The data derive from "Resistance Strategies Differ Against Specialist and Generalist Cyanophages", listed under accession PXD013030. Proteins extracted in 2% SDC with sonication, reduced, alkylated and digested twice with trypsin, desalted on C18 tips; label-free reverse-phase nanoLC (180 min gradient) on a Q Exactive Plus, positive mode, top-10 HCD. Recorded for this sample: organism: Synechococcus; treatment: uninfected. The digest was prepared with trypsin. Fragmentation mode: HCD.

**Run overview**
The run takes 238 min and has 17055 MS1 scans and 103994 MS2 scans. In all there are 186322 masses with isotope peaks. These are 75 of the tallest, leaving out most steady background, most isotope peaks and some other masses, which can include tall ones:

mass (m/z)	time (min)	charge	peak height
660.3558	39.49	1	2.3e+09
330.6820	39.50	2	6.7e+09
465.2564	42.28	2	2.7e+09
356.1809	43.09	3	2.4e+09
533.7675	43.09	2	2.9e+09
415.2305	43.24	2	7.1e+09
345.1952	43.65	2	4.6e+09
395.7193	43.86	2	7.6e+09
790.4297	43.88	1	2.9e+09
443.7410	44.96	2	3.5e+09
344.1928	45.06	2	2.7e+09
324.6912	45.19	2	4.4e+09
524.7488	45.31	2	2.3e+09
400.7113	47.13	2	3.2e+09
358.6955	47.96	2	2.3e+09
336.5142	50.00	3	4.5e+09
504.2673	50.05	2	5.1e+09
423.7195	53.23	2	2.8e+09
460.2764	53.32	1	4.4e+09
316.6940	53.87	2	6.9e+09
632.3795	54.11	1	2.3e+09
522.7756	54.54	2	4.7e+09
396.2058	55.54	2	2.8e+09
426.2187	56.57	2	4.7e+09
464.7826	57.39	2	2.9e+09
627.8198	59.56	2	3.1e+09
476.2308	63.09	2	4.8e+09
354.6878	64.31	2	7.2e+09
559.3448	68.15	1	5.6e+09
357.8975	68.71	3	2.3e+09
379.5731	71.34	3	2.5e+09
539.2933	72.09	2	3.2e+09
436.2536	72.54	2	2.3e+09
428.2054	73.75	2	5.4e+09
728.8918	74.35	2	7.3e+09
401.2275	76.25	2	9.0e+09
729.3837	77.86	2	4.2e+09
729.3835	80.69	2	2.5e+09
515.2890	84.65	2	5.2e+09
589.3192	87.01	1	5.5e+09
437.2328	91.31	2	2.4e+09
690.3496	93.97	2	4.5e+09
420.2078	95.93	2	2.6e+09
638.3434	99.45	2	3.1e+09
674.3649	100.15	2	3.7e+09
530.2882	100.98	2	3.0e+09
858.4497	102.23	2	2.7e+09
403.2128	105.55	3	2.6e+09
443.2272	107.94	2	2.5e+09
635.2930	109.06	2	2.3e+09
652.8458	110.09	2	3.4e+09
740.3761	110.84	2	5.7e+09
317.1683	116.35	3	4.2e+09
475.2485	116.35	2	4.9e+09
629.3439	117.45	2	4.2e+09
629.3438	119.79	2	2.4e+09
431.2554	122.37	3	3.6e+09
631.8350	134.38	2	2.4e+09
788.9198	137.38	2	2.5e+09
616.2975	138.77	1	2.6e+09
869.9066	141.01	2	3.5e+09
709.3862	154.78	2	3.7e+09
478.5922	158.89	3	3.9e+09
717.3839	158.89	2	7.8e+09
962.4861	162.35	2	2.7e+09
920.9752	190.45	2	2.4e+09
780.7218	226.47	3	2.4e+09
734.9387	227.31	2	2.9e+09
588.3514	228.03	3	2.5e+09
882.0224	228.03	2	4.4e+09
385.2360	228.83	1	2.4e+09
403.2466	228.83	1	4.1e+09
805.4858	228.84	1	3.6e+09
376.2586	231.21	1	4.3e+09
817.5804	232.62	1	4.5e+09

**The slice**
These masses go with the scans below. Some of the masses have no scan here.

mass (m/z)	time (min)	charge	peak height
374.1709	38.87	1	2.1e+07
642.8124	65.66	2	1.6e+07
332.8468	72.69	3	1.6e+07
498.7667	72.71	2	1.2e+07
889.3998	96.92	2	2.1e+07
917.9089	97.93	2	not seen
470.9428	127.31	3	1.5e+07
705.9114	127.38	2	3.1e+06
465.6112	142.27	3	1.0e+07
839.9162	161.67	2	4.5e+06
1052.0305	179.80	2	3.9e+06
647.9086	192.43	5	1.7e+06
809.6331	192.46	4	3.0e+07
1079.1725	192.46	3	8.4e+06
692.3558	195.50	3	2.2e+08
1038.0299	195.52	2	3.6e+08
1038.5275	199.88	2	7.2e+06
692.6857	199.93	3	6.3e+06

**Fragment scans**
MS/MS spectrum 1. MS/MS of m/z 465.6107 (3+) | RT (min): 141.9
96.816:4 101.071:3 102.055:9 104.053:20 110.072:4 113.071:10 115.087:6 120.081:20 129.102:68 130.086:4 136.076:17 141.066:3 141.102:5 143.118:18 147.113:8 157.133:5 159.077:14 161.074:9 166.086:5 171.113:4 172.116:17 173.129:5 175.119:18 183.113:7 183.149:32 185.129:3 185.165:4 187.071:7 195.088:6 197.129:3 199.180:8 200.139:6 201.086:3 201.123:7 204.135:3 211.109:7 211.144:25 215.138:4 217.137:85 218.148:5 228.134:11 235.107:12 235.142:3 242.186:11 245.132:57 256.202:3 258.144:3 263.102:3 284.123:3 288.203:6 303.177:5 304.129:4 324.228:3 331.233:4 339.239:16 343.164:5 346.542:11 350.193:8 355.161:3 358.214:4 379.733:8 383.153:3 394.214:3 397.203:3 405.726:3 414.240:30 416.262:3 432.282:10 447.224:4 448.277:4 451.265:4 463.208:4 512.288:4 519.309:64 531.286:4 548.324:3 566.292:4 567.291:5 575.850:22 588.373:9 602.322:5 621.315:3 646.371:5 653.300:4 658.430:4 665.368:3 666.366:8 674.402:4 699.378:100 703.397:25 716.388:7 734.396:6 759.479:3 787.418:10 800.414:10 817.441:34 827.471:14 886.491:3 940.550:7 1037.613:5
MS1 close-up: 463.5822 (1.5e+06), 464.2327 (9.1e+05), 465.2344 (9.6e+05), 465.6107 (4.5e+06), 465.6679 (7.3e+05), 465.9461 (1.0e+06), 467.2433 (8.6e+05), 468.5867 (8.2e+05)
Sequence: MLIPLKPGELQR
Match probability: 0.99
Identified fragments:
m/z 175.119: y1
m/z 303.177: y2
m/z 416.262: y3
m/z 602.322: y5
m/z 699.378: y6
m/z 350.193: y6^2
m/z 827.471: y7
m/z 414.240: y7^2
m/z 940.550: y8
m/z 1037.613: y9
m/z 519.309: y9^2
m/z 346.542: y9^3
m/z 575.850: y10^2
m/z 245.132: b2
m/z 358.214: b3
m/z 405.726: y7-NH3^2
m/z 217.137: a2
m/z 159.077: GE-CO internal
m/z 183.149: IP-CO internal
m/z 187.071: GE internal
m/z 211.144: IP internal
m/z 242.186: LK internal
m/z 284.123: PGE internal
m/z 324.228: LIP internal
m/z 339.239: PLK internal
m/z 101.071: immonium Q
m/z 102.055: immonium E
m/z 104.053: immonium M

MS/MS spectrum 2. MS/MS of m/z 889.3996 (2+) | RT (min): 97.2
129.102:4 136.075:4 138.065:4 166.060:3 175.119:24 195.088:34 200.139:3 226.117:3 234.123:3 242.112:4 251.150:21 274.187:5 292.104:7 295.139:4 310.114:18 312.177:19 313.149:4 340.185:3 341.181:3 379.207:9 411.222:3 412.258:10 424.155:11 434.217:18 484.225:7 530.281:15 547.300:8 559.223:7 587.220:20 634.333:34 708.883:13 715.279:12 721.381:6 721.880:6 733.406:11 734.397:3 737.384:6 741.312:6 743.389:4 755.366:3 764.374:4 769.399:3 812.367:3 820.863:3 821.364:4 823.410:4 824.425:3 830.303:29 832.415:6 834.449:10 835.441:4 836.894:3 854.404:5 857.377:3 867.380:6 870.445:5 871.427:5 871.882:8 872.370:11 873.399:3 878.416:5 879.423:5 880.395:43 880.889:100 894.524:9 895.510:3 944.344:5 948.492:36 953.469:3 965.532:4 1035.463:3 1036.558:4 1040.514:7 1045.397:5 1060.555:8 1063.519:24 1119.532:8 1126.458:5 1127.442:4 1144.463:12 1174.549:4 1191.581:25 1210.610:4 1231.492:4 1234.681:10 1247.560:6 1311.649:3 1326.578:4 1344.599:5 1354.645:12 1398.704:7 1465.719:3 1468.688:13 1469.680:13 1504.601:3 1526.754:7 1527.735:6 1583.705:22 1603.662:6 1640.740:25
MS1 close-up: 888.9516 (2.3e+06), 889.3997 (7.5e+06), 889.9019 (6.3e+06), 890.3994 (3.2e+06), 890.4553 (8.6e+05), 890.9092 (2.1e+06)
Sequence: HGDNYQDNTVSLC[Carbamidomethyl]VR
Match probability: 0.99
Identified fragments:
m/z 175.119: y1
m/z 274.187: y2
m/z 434.217: y3
m/z 547.300: y4
m/z 634.333: y5
m/z 733.406: y6
m/z 834.449: y7
m/z 948.492: y8
m/z 1063.519: y9
m/z 1191.581: y10
m/z 1354.645: y11
m/z 1468.688: y12
m/z 1583.705: y13
m/z 1640.740: y14
m/z 820.863: y14^2
m/z 195.088: b2
m/z 310.114: b3
m/z 424.155: b4
m/z 587.220: b5
m/z 715.279: b6
m/z 830.303: b7
m/z 944.344: b8
m/z 1045.397: b9
m/z 1144.463: b10
m/z 1231.492: b11
m/z 1504.601: b13
m/z 1603.662: b14
m/z 530.281: y4-NH3
m/z 1174.549: y10-NH3
m/z 292.104: b3-H2O
m/z 1126.458: b10-H2O
m/z 1127.442: b10-NH3
m/z 1326.578: b12-H2O
m/z 559.223: a5
m/z 880.395: precursor-H2O^2
m/z 880.889: precursor-NH3^2
m/z 136.075: immonium Y
m/z 821.364: y14^2 13C
m/z 1469.680: y12 13C
Apparently also in the isolation window: LHQSTGLSVLAADGDHR, 2+, precursor 888.95. Ions: b2 251.150, y2 312.177, b3 379.207, y4 484.225, b8 824.425, y8 854.404, y10 1040.514, y12 1210.610, b15 1465.719, y15 1526.754

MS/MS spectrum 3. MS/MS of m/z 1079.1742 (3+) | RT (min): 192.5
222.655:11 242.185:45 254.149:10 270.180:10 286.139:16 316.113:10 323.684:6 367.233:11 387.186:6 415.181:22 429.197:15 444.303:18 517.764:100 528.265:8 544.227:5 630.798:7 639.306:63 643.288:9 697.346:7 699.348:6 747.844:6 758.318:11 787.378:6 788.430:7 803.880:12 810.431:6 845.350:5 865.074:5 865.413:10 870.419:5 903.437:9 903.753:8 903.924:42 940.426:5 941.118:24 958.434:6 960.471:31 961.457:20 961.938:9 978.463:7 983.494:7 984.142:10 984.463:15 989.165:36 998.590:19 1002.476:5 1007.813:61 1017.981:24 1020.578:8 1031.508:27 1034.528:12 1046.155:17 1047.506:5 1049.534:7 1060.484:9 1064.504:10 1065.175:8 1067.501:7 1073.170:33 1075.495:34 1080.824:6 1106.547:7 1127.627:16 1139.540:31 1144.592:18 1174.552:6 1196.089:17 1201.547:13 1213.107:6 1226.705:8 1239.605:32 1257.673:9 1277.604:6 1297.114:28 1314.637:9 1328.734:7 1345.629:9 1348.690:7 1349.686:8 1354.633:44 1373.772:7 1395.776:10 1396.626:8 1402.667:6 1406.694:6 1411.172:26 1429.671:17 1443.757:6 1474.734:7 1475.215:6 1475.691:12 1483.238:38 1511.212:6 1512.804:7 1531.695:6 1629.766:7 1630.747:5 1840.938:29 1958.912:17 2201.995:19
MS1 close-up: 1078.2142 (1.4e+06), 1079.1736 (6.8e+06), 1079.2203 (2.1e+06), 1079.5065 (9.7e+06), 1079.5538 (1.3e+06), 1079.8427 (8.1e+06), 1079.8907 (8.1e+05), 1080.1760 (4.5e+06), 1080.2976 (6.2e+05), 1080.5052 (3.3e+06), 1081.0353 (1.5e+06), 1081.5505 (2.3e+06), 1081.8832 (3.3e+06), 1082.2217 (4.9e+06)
Sequence: VDAELDDSLKDIDAEITDQDGTTESDRLR
Match probability: 0.99
Identified fragments:
m/z 444.303: y3
m/z 222.655: y3^2
m/z 323.684: y5^2
m/z 1034.528: y9
m/z 517.764: y9^2
m/z 1277.604: y11
m/z 639.306: y11^2
m/z 803.880: y14^2
m/z 903.924: y16^2
m/z 1017.981: y18^2
m/z 1075.495: y19^2
m/z 1139.540: y20^2
m/z 1196.089: y21^2
m/z 1239.605: y22^2
m/z 1297.114: y23^2
m/z 1354.633: y24^2
m/z 1411.172: y25^2
m/z 1475.691: y26^2
m/z 1511.212: y27^2
m/z 1007.813: y27^3
m/z 1046.155: y28^3
m/z 286.139: b3
m/z 415.181: b4
m/z 528.265: b5
m/z 643.288: b6
m/z 758.318: b7
m/z 845.350: b8
m/z 958.434: b9
m/z 1201.547: b11
m/z 1314.637: b12
m/z 1429.671: b13
m/z 1629.766: b15
m/z 1958.912: b18
m/z 2201.995: b20
m/z 1396.626: b26^2
m/z 960.471: y8-NH3
m/z 630.798: y11-NH3^2
m/z 1345.629: y24-H2O^2
m/z 1402.667: y25-NH3^2
m/z 940.426: b9-H2O
m/z 387.186: a4
m/z 1073.170: precursor-H2O^3
m/z 242.185: LK internal
m/z 316.113: DAE internal
m/z 429.197: DAEL internal

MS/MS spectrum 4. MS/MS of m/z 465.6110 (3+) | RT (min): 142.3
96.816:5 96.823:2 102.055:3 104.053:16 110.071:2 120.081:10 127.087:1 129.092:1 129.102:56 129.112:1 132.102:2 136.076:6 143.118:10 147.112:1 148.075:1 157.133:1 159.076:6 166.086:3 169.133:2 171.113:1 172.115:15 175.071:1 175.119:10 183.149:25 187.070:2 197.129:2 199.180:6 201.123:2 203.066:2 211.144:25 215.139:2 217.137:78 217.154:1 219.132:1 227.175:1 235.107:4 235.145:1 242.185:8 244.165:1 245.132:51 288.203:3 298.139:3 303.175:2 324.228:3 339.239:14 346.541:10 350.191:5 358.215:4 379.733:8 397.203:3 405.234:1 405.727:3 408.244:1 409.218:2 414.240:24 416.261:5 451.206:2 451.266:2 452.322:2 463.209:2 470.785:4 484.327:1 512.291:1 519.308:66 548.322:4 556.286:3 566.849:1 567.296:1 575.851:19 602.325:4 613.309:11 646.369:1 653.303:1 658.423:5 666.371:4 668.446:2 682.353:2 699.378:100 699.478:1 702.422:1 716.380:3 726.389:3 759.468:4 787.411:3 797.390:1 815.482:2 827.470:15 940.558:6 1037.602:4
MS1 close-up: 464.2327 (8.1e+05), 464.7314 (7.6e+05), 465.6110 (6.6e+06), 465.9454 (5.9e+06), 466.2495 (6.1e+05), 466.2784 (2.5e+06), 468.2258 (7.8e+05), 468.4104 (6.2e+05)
The same precursor as scan 1 and at about the same time. Shared peaks include that scan's y6^2, y7, y7^2, y8, y9, y9^2, y9^3 and y10^2.
Sequence: MLIPLKPGELQR
Match probability: 0.99
Identified fragments:
m/z 175.119: y1
m/z 303.175: y2
m/z 416.261: y3
m/z 602.325: y5
m/z 699.378: y6
m/z 350.191: y6^2
m/z 827.470: y7
m/z 414.240: y7^2
m/z 940.558: y8
m/z 470.785: y8^2
m/z 1037.602: y9
m/z 519.308: y9^2
m/z 346.541: y9^3
m/z 575.851: y10^2
m/z 245.132: b2
m/z 358.215: b3
m/z 682.353: y6-NH3
m/z 405.234: y7-H2O^2
m/z 405.727: y7-NH3^2
m/z 566.849: y10-H2O^2
m/z 217.137: a2
m/z 159.076: GE-CO internal
m/z 183.149: IP-CO internal
m/z 187.070: GE internal
m/z 199.180: LI-CO internal
m/z 211.144: IP internal
m/z 227.175: LI internal
m/z 242.185: LK internal
m/z 324.228: LIP internal
m/z 339.239: PLK internal
m/z 452.322: IPLK internal
m/z 102.055: immonium E
m/z 104.053: immonium M
m/z 129.112: immonium R

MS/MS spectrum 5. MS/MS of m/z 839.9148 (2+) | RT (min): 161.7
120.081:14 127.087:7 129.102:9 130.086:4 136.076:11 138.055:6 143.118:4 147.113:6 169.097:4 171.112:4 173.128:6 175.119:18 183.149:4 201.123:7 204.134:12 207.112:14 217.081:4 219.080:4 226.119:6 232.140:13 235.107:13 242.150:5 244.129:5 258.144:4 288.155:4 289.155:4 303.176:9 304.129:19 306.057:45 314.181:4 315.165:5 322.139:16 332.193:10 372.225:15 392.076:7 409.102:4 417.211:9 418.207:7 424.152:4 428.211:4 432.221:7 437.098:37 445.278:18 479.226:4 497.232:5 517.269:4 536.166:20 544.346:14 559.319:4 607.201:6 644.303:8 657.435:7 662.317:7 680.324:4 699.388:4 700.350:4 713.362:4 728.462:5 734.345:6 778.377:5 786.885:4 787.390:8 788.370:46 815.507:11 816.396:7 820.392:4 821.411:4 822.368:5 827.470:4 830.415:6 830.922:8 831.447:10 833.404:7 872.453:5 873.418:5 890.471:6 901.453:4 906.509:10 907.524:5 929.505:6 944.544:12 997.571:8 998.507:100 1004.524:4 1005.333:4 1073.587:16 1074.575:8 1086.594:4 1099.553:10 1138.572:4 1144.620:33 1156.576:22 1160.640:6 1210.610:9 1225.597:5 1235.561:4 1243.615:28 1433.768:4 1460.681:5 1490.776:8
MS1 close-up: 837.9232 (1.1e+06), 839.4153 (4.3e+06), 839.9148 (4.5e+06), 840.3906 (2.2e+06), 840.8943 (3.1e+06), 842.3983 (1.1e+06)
Sequence: SFSLSGTPLPC[Carbamidomethyl]VEQR selected as M+1
Match probability: 0.99
Identified fragments:
m/z 175.119: y1
m/z 303.176: y2
m/z 432.221: y3
m/z 788.370: y6
m/z 901.453: y7
m/z 998.507: y8
m/z 1099.553: y9
m/z 1156.576: y10
m/z 1243.615: y11
m/z 235.107: b2
m/z 322.139: b3
m/z 680.324: b7
m/z 890.471: b9
m/z 1138.572: y10-H2O
m/z 1225.597: y11-H2O
m/z 713.362: y13-H2O^2
m/z 786.885: y14-H2O^2
m/z 787.390: y14-NH3^2
m/z 304.129: b3-H2O
m/z 417.211: b4-H2O
m/z 662.317: b7-H2O
m/z 872.453: b9-H2O
m/z 207.112: a2
m/z 830.415: precursor-H2O^2
m/z 258.144: LSG internal
m/z 288.155: SLS internal
m/z 120.081: immonium F
m/z 830.922: precursor-H2O^2 13C

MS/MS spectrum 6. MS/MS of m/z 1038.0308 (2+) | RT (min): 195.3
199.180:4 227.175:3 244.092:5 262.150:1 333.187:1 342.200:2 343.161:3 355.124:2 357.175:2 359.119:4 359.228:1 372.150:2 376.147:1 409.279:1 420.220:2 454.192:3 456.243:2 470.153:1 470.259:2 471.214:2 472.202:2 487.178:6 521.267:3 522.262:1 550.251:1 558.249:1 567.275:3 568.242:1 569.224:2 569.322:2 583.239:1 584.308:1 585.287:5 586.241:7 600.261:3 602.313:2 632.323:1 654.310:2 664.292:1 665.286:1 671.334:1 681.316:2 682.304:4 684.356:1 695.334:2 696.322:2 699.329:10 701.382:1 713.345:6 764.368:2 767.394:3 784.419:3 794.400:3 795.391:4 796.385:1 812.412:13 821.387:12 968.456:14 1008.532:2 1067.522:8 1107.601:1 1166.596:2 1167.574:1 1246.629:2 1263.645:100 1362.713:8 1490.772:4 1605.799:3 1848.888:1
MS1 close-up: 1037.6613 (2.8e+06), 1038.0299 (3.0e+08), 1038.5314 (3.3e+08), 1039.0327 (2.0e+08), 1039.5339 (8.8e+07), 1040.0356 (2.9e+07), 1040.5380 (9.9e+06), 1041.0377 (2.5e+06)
Sequence: LIDQDQVPVVFGGWTSASR
Match probability: 0.99
Identified fragments:
m/z 262.150: y2
m/z 333.187: y3
m/z 420.220: y4
m/z 521.267: y5
m/z 764.368: y7
m/z 821.387: y8
m/z 968.456: y9
m/z 1067.522: y10
m/z 1166.596: y11
m/z 1263.645: y12
m/z 632.323: y12^2
m/z 1362.713: y13
m/z 1490.772: y14
m/z 1605.799: y15
m/z 1848.888: y17
m/z 227.175: b2
m/z 342.200: b3
m/z 470.259: b4
m/z 585.287: b5
m/z 713.345: b6
m/z 812.412: b7
m/z 1008.532: b9
m/z 1107.601: b10
m/z 1246.629: y12-NH3
m/z 567.275: b5-H2O
m/z 695.334: b6-H2O
m/z 696.322: b6-NH3
m/z 794.400: b7-H2O
m/z 795.391: b7-NH3
m/z 199.180: a2
m/z 784.419: a7
m/z 244.092: DQ internal
m/z 343.161: DQV internal
m/z 357.175: IDQ internal
m/z 359.119: DQD internal
m/z 372.150: QDQ internal
m/z 472.202: IDQD internal
m/z 487.178: DQDQ internal

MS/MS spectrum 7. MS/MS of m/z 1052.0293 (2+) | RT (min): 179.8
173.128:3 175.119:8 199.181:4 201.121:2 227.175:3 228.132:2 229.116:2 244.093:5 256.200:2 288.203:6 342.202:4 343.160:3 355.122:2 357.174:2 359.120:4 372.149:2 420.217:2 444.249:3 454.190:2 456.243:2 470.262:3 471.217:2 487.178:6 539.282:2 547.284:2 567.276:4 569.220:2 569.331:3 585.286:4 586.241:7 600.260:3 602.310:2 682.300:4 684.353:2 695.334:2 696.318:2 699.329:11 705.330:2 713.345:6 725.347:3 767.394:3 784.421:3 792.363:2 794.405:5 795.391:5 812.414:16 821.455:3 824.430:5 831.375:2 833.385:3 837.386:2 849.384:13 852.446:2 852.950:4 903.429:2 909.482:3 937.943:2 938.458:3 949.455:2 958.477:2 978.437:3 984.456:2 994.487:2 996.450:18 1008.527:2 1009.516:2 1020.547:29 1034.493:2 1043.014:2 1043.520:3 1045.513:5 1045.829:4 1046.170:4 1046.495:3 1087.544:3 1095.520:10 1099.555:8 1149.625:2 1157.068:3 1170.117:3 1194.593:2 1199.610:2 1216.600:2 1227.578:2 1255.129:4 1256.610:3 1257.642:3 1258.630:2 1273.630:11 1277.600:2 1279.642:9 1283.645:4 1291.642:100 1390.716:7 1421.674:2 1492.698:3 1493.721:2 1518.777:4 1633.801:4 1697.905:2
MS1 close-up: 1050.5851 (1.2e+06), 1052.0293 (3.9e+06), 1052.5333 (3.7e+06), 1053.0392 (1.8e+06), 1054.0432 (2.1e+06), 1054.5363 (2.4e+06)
Against scan 6, this peptide measures about 28.00 Da heavier. Shared peaks include that scan's b2, b3, b4, b5, b6, b7, b9 and y4. Shifted by that mass: scan 6's y7 to 792.363, y8 to 849.384, y9 to 996.450, y10 to 1095.520, y11 to 1194.593.
Sequence: LIDQDQVPVVFGGWT[Formyl]SASR
Match probability: 0.65
Other candidates: LIDQDQVPVVFGGWTS[Formyl]ASR (prob. 0.10); LIDQDQVPVVFGGWTSAS[Formyl]R (prob. 0.10)
The fragments leave the site open.
Identified fragments (best match):
m/z 175.119: y1
m/z 420.217: y4
m/z 792.363: y7
m/z 849.384: y8
m/z 996.450: y9
m/z 1095.520: y10
m/z 1194.593: y11
m/z 1291.642: y12
m/z 1390.716: y13
m/z 1518.777: y14
m/z 1633.801: y15
m/z 227.175: b2
m/z 342.202: b3
m/z 470.262: b4
m/z 585.286: b5
m/z 713.345: b6
m/z 812.414: b7
m/z 909.482: b8
m/z 1008.527: b9
m/z 831.375: y8-H2O
m/z 978.437: y9-H2O
m/z 1273.630: y12-H2O
m/z 567.276: b5-H2O
m/z 695.334: b6-H2O
m/z 696.318: b6-NH3
m/z 794.405: b7-H2O
m/z 795.391: b7-NH3
m/z 199.181: a2
m/z 784.421: a7
m/z 1043.014: precursor-H2O^2
m/z 1043.520: precursor-NH3^2
m/z 201.121: ID-CO internal
m/z 228.132: QV internal
m/z 229.116: ID internal
m/z 244.093: DQ internal
m/z 343.160: DQV internal
m/z 357.174: IDQ internal
m/z 359.120: DQD internal
m/z 372.149: QDQ internal
m/z 471.217: QDQV internal
m/z 487.178: DQDQ internal

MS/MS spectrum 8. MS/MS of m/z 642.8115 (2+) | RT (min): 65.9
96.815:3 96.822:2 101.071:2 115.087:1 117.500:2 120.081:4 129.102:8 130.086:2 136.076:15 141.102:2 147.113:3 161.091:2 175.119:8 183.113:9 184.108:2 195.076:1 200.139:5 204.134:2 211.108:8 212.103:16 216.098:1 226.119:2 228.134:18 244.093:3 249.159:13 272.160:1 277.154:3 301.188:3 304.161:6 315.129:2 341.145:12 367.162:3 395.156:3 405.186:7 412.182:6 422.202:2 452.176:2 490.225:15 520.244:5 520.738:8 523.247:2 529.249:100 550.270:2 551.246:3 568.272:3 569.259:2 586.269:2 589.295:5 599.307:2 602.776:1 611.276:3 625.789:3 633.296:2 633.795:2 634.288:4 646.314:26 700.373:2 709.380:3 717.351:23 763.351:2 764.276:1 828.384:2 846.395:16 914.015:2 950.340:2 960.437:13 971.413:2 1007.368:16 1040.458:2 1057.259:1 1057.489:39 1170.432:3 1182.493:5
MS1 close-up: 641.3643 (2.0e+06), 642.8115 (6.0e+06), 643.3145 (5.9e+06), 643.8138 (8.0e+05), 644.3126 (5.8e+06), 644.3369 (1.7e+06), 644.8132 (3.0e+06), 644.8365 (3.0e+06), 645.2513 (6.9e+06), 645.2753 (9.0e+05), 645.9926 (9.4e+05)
Sequence: LNPNEAGVGEER
Match probability: 0.99
Identified fragments:
m/z 175.119: y1
m/z 304.161: y2
m/z 490.225: y4
m/z 589.295: y5
m/z 646.314: y6
m/z 717.351: y7
m/z 846.395: y8
m/z 960.437: y9
m/z 1057.489: y10
m/z 529.249: y10^2
m/z 586.269: y11^2
m/z 228.134: b2
m/z 568.272: b5
m/z 828.384: y8-H2O
m/z 1040.458: y10-NH3
m/z 520.244: y10-H2O^2
m/z 520.738: y10-NH3^2
m/z 211.108: b2-NH3
m/z 422.202: b4-NH3
m/z 551.246: b5-NH3
m/z 200.139: a2
m/z 184.108: NP-CO internal
m/z 212.103: NP internal
m/z 216.098: NE-CO internal
m/z 244.093: NE internal
m/z 315.129: NEA internal
m/z 341.145: PNE internal
m/z 412.182: PNEA internal

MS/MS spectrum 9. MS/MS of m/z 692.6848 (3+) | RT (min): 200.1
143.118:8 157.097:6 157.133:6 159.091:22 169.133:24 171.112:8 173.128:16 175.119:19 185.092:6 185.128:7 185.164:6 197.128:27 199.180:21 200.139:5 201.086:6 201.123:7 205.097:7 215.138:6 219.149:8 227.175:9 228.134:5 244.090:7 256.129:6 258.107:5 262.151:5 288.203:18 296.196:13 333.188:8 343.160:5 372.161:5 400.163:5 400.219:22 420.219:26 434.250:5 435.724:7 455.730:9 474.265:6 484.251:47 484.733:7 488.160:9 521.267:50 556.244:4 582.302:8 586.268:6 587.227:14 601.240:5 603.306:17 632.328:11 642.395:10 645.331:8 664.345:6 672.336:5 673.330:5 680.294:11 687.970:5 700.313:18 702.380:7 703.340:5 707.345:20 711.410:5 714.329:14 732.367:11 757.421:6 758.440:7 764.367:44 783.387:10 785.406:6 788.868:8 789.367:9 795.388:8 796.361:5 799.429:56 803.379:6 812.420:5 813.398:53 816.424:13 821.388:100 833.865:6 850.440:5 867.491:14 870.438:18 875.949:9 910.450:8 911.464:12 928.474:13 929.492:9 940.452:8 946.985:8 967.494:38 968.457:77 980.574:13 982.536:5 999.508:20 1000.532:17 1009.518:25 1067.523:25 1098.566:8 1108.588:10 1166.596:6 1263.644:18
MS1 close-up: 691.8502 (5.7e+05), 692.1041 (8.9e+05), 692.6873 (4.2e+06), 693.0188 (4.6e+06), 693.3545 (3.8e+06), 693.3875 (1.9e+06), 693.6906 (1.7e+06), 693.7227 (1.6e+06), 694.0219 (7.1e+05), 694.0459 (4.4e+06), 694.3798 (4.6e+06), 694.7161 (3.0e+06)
Against scan 6, this peptide measures about 0.99 Da heavier. Recurring here: that scan's y5, y7, y8, y9, y10, y11, y12 and y12^2. Moved by the same mass: scan 6's b5 to 586.268, b6 to 714.329, b7 to 813.398, b9 to 1009.518, b10 to 1108.588.
Sequence: LIDQ[Deamidated]DQVPVVFGGWTSASR
Match probability: 0.90
Other candidates: LIDQDQ[Deamidated]VPVVFGGWTSASR (prob. 0.05)
The fragments leave the site open.
Identified fragments (best match):
m/z 175.119: y1
m/z 262.151: y2
m/z 333.188: y3
m/z 420.219: y4
m/z 521.267: y5
m/z 707.345: y6
m/z 764.367: y7
m/z 821.388: y8
m/z 968.457: y9
m/z 484.733: y9^2
m/z 1067.523: y10
m/z 1166.596: y11
m/z 1263.644: y12
m/z 632.328: y12^2
m/z 227.175: b2
m/z 586.268: b5
m/z 714.329: b6
m/z 813.398: b7
m/z 910.450: b8
m/z 1009.518: b9
m/z 1108.588: b10
m/z 803.379: y8-H2O
m/z 795.388: b7-H2O
m/z 199.180: a2
m/z 785.406: a7
m/z 169.133: VP-CO internal
m/z 197.128: VP internal
m/z 200.139: QV-CO internal
m/z 205.097: FG internal
m/z 228.134: QV internal
m/z 296.196: VPV internal
m/z 343.160: DQV internal
m/z 488.160: DQ[Deamidated]DQ internal
m/z 159.091: immonium W

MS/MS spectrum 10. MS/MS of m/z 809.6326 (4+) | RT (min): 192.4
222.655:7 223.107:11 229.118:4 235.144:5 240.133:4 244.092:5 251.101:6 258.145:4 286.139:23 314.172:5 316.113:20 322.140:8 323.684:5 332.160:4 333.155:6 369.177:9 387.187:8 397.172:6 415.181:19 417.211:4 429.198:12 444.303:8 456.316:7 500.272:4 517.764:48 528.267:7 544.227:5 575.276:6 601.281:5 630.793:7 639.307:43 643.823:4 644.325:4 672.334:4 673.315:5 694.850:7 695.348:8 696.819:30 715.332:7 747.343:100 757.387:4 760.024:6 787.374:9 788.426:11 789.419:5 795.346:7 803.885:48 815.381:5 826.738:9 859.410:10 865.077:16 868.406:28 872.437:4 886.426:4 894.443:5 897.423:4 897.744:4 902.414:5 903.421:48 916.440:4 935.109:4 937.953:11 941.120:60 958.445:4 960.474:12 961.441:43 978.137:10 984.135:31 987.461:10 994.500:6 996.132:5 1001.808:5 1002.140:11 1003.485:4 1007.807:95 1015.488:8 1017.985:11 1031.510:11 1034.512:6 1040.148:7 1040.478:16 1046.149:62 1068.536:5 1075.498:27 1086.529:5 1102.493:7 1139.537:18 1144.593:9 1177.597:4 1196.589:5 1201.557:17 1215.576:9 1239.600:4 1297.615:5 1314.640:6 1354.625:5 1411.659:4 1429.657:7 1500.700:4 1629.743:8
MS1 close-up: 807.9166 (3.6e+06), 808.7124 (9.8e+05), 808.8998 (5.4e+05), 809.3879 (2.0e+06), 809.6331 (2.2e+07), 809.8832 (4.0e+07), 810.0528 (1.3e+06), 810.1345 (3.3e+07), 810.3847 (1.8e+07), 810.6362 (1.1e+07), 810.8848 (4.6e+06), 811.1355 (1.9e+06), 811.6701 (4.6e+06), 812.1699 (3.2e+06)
The same neutral mass as scan 3, at another charge and at about the same time. The peaks in common include that scan's y14^2, y18^2, y19^2, y20^2, y22^2, y24^2, y27^3 and y28^3.
Sequence: VDAELDDSLKDIDAEITDQDGTTESDRLR
Match probability: 0.99
Identified fragments:
m/z 444.303: y3
m/z 222.655: y3^2
m/z 323.684: y5^2
m/z 1034.512: y9
m/z 517.764: y9^2
m/z 575.276: y10^2
m/z 639.307: y11^2
m/z 696.819: y12^2
m/z 747.343: y13^2
m/z 803.885: y14^2
m/z 868.406: y15^2
m/z 961.441: y17^2
m/z 1017.985: y18^2
m/z 1075.498: y19^2
m/z 1139.537: y20^2
m/z 760.024: y20^3
m/z 1239.600: y22^2
m/z 826.738: y22^3
m/z 865.077: y23^3
m/z 1354.625: y24^2
m/z 903.421: y24^3
m/z 941.120: y25^3
m/z 984.135: y26^3
m/z 1007.807: y27^3
m/z 1046.149: y28^3
m/z 286.139: b3
m/z 415.181: b4
m/z 528.267: b5
m/z 1086.529: b10
m/z 1201.557: b11
m/z 601.281: b11^2
m/z 1314.640: b12
m/z 1429.657: b13
m/z 715.332: b13^2
m/z 1500.700: b14
m/z 1629.743: b15
m/z 815.381: b15^2
m/z 757.387: y6-H2O
m/z 960.474: y8-NH3
m/z 630.793: y11-NH3^2
m/z 397.172: b4-H2O
m/z 1297.615: b12-NH3
m/z 1411.659: b13-H2O
m/z 258.145: a3
m/z 387.187: a4
m/z 500.272: a5
m/z 229.118: LD internal
m/z 244.092: DQ internal
m/z 314.172: AEL internal
m/z 316.113: DAE internal
m/z 429.198: DAEL internal

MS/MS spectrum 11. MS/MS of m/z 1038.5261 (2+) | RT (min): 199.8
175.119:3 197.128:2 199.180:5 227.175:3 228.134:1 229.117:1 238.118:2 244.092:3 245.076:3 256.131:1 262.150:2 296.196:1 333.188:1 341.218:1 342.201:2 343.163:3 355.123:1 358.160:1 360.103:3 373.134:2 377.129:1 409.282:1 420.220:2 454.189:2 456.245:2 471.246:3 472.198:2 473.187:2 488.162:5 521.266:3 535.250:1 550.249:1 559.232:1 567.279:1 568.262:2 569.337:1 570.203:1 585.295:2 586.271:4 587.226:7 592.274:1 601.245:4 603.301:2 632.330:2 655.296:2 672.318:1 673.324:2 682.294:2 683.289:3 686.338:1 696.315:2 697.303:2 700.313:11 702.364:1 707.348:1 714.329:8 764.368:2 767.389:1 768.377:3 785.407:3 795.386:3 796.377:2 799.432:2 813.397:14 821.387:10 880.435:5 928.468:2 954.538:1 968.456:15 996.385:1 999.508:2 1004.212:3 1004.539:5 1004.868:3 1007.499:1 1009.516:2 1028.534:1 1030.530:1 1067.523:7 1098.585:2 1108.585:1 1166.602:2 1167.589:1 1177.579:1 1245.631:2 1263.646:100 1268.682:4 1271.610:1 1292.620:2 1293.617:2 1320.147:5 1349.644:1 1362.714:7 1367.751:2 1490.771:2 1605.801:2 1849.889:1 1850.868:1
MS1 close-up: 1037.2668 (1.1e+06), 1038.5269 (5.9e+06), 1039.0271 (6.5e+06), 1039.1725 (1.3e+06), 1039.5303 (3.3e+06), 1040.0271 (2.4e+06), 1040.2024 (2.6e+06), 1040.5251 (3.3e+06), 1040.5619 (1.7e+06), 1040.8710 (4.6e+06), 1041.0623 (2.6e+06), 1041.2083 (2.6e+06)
Same neutral mass as scan 9, in a different charge state and at about the same time. The peaks in common include scan 9's y6, y7, y8, y9, y10, y11, y12 and y12^2.
Sequence: LIDQ[Deamidated]DQVPVVFGGWTSASR
Match probability: 0.99
Identified fragments:
m/z 175.119: y1
m/z 262.150: y2
m/z 333.188: y3
m/z 420.220: y4
m/z 521.266: y5
m/z 707.348: y6
m/z 764.368: y7
m/z 821.387: y8
m/z 968.456: y9
m/z 1067.523: y10
m/z 1166.602: y11
m/z 1263.646: y12
m/z 632.330: y12^2
m/z 1362.714: y13
m/z 1490.771: y14
m/z 1605.801: y15
m/z 227.175: b2
m/z 342.201: b3
m/z 471.246: b4
m/z 586.271: b5
m/z 714.329: b6
m/z 813.397: b7
m/z 1009.516: b9
m/z 1108.585: b10
m/z 1245.631: y12-H2O
m/z 568.262: b5-H2O
m/z 696.315: b6-H2O
m/z 697.303: b6-NH3
m/z 795.386: b7-H2O
m/z 796.377: b7-NH3
m/z 199.180: a2
m/z 686.338: a6
m/z 785.407: a7
m/z 197.128: VP internal
m/z 228.134: QV internal
m/z 229.117: ID internal
m/z 244.092: DQ internal
m/z 245.076: DQ[Deamidated] internal
m/z 296.196: VPV internal
m/z 343.163: DQV internal
m/z 358.160: IDQ[Deamidated] internal
m/z 360.103: DQ[Deamidated]D internal
m/z 373.134: Q[Deamidated]DQ internal
m/z 473.187: IDQ[Deamidated]D internal
m/z 488.162: DQ[Deamidated]DQ internal

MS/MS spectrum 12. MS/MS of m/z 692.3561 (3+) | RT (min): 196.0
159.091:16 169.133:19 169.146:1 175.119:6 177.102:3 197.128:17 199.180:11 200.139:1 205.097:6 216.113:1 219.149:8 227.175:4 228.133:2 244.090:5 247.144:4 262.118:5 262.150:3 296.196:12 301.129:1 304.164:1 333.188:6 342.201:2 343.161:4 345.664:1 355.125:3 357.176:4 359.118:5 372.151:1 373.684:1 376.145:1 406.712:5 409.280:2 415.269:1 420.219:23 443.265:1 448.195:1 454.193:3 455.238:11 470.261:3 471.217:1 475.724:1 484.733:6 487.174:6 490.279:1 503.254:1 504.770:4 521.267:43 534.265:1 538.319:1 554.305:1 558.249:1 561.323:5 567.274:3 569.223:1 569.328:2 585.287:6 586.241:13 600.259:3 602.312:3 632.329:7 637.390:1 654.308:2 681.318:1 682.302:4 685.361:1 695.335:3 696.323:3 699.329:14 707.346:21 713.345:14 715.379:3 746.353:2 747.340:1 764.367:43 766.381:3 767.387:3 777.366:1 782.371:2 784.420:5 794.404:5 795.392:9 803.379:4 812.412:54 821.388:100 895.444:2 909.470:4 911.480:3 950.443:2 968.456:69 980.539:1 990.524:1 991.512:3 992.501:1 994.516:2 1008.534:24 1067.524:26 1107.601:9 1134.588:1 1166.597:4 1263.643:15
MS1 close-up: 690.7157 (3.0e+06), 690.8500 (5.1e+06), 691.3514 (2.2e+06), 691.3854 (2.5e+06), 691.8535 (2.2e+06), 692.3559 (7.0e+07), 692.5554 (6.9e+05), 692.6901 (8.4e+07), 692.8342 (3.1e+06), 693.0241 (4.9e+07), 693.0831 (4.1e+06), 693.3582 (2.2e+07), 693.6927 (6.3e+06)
The same neutral mass as scan 6, in a different charge state. The peaks in common include that scan's y5, y7, y8, y9, y10, y11, y12 and y12^2.
Sequence: LIDQDQVPVVFGGWTSASR
Match probability: 0.99
Identified fragments:
m/z 175.119: y1
m/z 262.150: y2
m/z 333.188: y3
m/z 420.219: y4
m/z 521.267: y5
m/z 707.346: y6
m/z 764.367: y7
m/z 821.388: y8
m/z 968.456: y9
m/z 484.733: y9^2
m/z 1067.524: y10
m/z 534.265: y10^2
m/z 1166.597: y11
m/z 1263.643: y12
m/z 632.329: y12^2
m/z 227.175: b2
m/z 342.201: b3
m/z 470.261: b4
m/z 585.287: b5
m/z 713.345: b6
m/z 812.412: b7
m/z 909.470: b8
m/z 1008.534: b9
m/z 1107.601: b10
m/z 503.254: y5-H2O
m/z 345.664: y6-NH3^2
m/z 746.353: y7-H2O
m/z 747.340: y7-NH3
m/z 373.684: y7-H2O^2
m/z 803.379: y8-H2O
m/z 950.443: y9-H2O
m/z 475.724: y9-H2O^2
m/z 567.274: b5-H2O
m/z 695.335: b6-H2O
m/z 696.323: b6-NH3
m/z 794.404: b7-H2O
m/z 795.392: b7-NH3
m/z 990.524: b9-H2O
m/z 991.512: b9-NH3
m/z 199.180: a2
m/z 784.420: a7
m/z 980.539: a9
m/z 169.133: VP-CO internal
m/z 177.102: FG-CO internal
m/z 197.128: VP internal
m/z 200.139: QV-CO internal
m/z 205.097: FG internal
m/z 219.149: VF-CO internal
m/z 228.133: QV internal
m/z 244.090: DQ internal
m/z 247.144: VF internal
m/z 262.118: FGG internal
m/z 296.196: VPV internal
m/z 301.129: GGW internal
m/z 304.164: VFG internal
m/z 343.161: DQV internal
m/z 357.176: IDQ internal
m/z 359.118: DQD internal
m/z 372.151: QDQ internal
m/z 443.265: PVVF internal
m/z 448.195: FGGW internal
m/z 471.217: QDQV internal
m/z 487.174: DQDQ internal
m/z 159.091: immonium W

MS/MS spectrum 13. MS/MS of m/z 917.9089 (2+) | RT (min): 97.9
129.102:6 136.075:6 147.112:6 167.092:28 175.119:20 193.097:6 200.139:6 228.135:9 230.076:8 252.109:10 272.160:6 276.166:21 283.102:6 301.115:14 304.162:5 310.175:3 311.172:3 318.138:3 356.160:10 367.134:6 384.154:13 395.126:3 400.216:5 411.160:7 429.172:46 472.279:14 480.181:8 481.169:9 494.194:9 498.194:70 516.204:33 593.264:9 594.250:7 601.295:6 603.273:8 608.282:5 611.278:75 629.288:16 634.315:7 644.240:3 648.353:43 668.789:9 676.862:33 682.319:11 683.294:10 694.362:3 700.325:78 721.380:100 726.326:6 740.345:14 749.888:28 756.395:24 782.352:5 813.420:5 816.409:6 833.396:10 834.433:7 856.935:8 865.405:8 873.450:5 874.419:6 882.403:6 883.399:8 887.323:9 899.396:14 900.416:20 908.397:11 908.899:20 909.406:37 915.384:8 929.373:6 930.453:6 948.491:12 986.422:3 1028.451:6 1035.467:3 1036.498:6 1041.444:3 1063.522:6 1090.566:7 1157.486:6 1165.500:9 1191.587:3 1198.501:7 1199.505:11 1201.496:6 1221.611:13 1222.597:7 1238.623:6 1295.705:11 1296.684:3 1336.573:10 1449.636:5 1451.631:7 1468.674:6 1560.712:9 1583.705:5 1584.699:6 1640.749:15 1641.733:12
Sequence: H[Carbamidomethyl]GDNYQDNTVSLC[Carbamidomethyl]VR
Match probability: 0.45
Other candidates: [Carbamidomethyl]-HGDNYQDNTVSLC[Carbamidomethyl]VR (prob. 0.25)
The fragments leave the site open.
Identified fragments (best match):
m/z 175.119: y1
m/z 948.491: y8
m/z 1063.522: y9
m/z 1191.587: y10
m/z 1468.674: y12
m/z 1583.705: y13
m/z 1640.749: y14
m/z 252.109: b2
m/z 367.134: b3
m/z 644.240: b5
m/z 887.323: b7
m/z 1201.496: b10
m/z 1451.631: y12-NH3
m/z 726.326: y12-NH3^2
m/z 167.092: a1
m/z 908.899: precursor-H2O^2
m/z 909.406: precursor-NH3^2
m/z 136.075: immonium Y
m/z 1584.699: y13 13C

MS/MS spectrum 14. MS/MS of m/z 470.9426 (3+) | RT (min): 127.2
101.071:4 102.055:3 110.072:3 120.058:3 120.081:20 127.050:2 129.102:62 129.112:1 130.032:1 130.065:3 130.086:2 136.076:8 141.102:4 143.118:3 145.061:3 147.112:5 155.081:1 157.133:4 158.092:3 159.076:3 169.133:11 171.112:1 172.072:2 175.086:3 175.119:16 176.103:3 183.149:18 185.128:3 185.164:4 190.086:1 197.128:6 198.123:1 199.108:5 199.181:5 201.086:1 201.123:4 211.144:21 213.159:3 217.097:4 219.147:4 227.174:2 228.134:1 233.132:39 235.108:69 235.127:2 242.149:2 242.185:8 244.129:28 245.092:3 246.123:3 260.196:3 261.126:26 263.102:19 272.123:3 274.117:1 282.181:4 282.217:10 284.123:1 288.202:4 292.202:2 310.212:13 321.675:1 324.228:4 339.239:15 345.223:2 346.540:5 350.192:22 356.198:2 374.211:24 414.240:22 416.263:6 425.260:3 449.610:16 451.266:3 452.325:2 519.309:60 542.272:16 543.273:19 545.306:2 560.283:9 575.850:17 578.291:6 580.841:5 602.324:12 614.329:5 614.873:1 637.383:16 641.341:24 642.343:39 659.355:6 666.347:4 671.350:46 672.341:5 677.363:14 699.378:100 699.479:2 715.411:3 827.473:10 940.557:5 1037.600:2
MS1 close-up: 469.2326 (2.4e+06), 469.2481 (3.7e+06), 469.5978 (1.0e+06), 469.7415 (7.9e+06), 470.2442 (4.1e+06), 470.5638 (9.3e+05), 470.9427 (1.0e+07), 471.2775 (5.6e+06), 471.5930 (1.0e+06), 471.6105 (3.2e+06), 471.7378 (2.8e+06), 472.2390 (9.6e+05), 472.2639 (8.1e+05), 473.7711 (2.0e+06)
Compared with scan 4, the neutral mass is about 15.99 Da heavier. The peaks in common include scan 4's y6^2, y7, y7^2, y8, y9, y9^2, y9^3 and y10^2. Moved by the same mass: that scan's b2 to 261.126, b3 to 374.211.
Sequence: M[Oxidation]LIPLKPGELQR
Match probability: 0.98
Identified fragments:
m/z 175.119: y1
m/z 416.263: y3
m/z 545.306: y4
m/z 602.324: y5
m/z 699.378: y6
m/z 350.192: y6^2
m/z 827.473: y7
m/z 414.240: y7^2
m/z 940.557: y8
m/z 1037.600: y9
m/z 519.309: y9^2
m/z 346.540: y9^3
m/z 575.850: y10^2
m/z 261.126: b2
m/z 374.211: b3
m/z 158.092: y1-NH3
m/z 197.128: b2-CH4SO
m/z 310.212: b3-CH4SO
m/z 356.198: b3-H2O
m/z 233.132: a2
m/z 449.610: precursor-CH4SO^3
m/z 284.123: PGE internal
m/z 324.228: LIP internal
m/z 339.239: PLK internal
m/z 452.325: IPLK internal
m/z 101.071: immonium Q
m/z 102.055: immonium E
m/z 129.112: immonium R

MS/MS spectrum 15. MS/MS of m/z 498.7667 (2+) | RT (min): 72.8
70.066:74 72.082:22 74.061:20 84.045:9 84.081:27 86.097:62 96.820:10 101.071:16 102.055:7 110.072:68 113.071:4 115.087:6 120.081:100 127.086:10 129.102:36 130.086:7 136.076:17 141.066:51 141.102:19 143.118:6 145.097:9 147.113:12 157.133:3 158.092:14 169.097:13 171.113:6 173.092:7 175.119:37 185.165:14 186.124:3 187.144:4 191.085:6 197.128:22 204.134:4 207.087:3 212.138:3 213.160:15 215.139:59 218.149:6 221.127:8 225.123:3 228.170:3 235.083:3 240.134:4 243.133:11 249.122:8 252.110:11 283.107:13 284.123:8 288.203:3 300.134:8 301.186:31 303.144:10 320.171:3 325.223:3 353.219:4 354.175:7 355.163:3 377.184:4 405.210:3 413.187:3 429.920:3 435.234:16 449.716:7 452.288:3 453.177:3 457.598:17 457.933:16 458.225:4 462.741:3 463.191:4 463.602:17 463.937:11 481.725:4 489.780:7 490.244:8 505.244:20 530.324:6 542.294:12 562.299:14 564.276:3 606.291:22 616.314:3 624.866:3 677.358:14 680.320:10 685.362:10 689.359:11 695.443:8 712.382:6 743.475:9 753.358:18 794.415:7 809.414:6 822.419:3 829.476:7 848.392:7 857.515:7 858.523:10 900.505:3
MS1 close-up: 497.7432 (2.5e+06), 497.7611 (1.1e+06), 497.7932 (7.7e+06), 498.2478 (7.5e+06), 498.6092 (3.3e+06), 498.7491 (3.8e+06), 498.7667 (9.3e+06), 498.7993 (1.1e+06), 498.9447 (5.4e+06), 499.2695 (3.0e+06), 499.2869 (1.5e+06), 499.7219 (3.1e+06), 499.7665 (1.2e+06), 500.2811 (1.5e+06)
Sequence: YRLEPYR
Match probability: 0.95
Identified fragments:
m/z 175.119: y1
m/z 435.234: y3
m/z 564.276: y4
m/z 677.358: y5
m/z 320.171: b2
m/z 562.299: b4
m/z 822.419: b6
m/z 158.092: y1-NH3
m/z 303.144: b2-NH3
m/z 794.415: a6
m/z 70.066: immonium P
m/z 84.045: immonium E-H2O
m/z 86.097: immonium L/I
m/z 102.055: immonium E
m/z 136.076: immonium Y

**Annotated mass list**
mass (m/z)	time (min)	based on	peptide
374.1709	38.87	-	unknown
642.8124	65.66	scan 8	LNPNEAGVGEER
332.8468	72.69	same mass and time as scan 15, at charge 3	YRLEPYR
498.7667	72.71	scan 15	YRLEPYR
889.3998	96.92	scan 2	HGDNYQDNTVSLC[Carbamidomethyl]VR
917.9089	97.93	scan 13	H[Carbamidomethyl]GDNYQDNTVSLC[Carbamidomethyl]VR (only a guess)
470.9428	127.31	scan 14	M[Oxidation]LIPLKPGELQR
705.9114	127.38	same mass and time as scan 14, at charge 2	M[Oxidation]LIPLKPGELQR
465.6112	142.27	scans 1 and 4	MLIPLKPGELQR
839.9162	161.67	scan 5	SFSLSGTPLPC[Carbamidomethyl]VEQR selected as M+1
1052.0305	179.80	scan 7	LIDQDQVPVVFGGWT[Formyl]SASR (site uncertain)
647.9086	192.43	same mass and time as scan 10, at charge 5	VDAELDDSLKDIDAEITDQDGTTESDRLR
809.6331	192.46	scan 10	VDAELDDSLKDIDAEITDQDGTTESDRLR
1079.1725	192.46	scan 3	VDAELDDSLKDIDAEITDQDGTTESDRLR
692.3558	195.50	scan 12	LIDQDQVPVVFGGWTSASR
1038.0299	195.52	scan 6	LIDQDQVPVVFGGWTSASR
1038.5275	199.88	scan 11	LIDQ[Deamidated]DQVPVVFGGWTSASR
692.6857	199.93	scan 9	LIDQ[Deamidated]DQVPVVFGGWTSASR (site uncertain)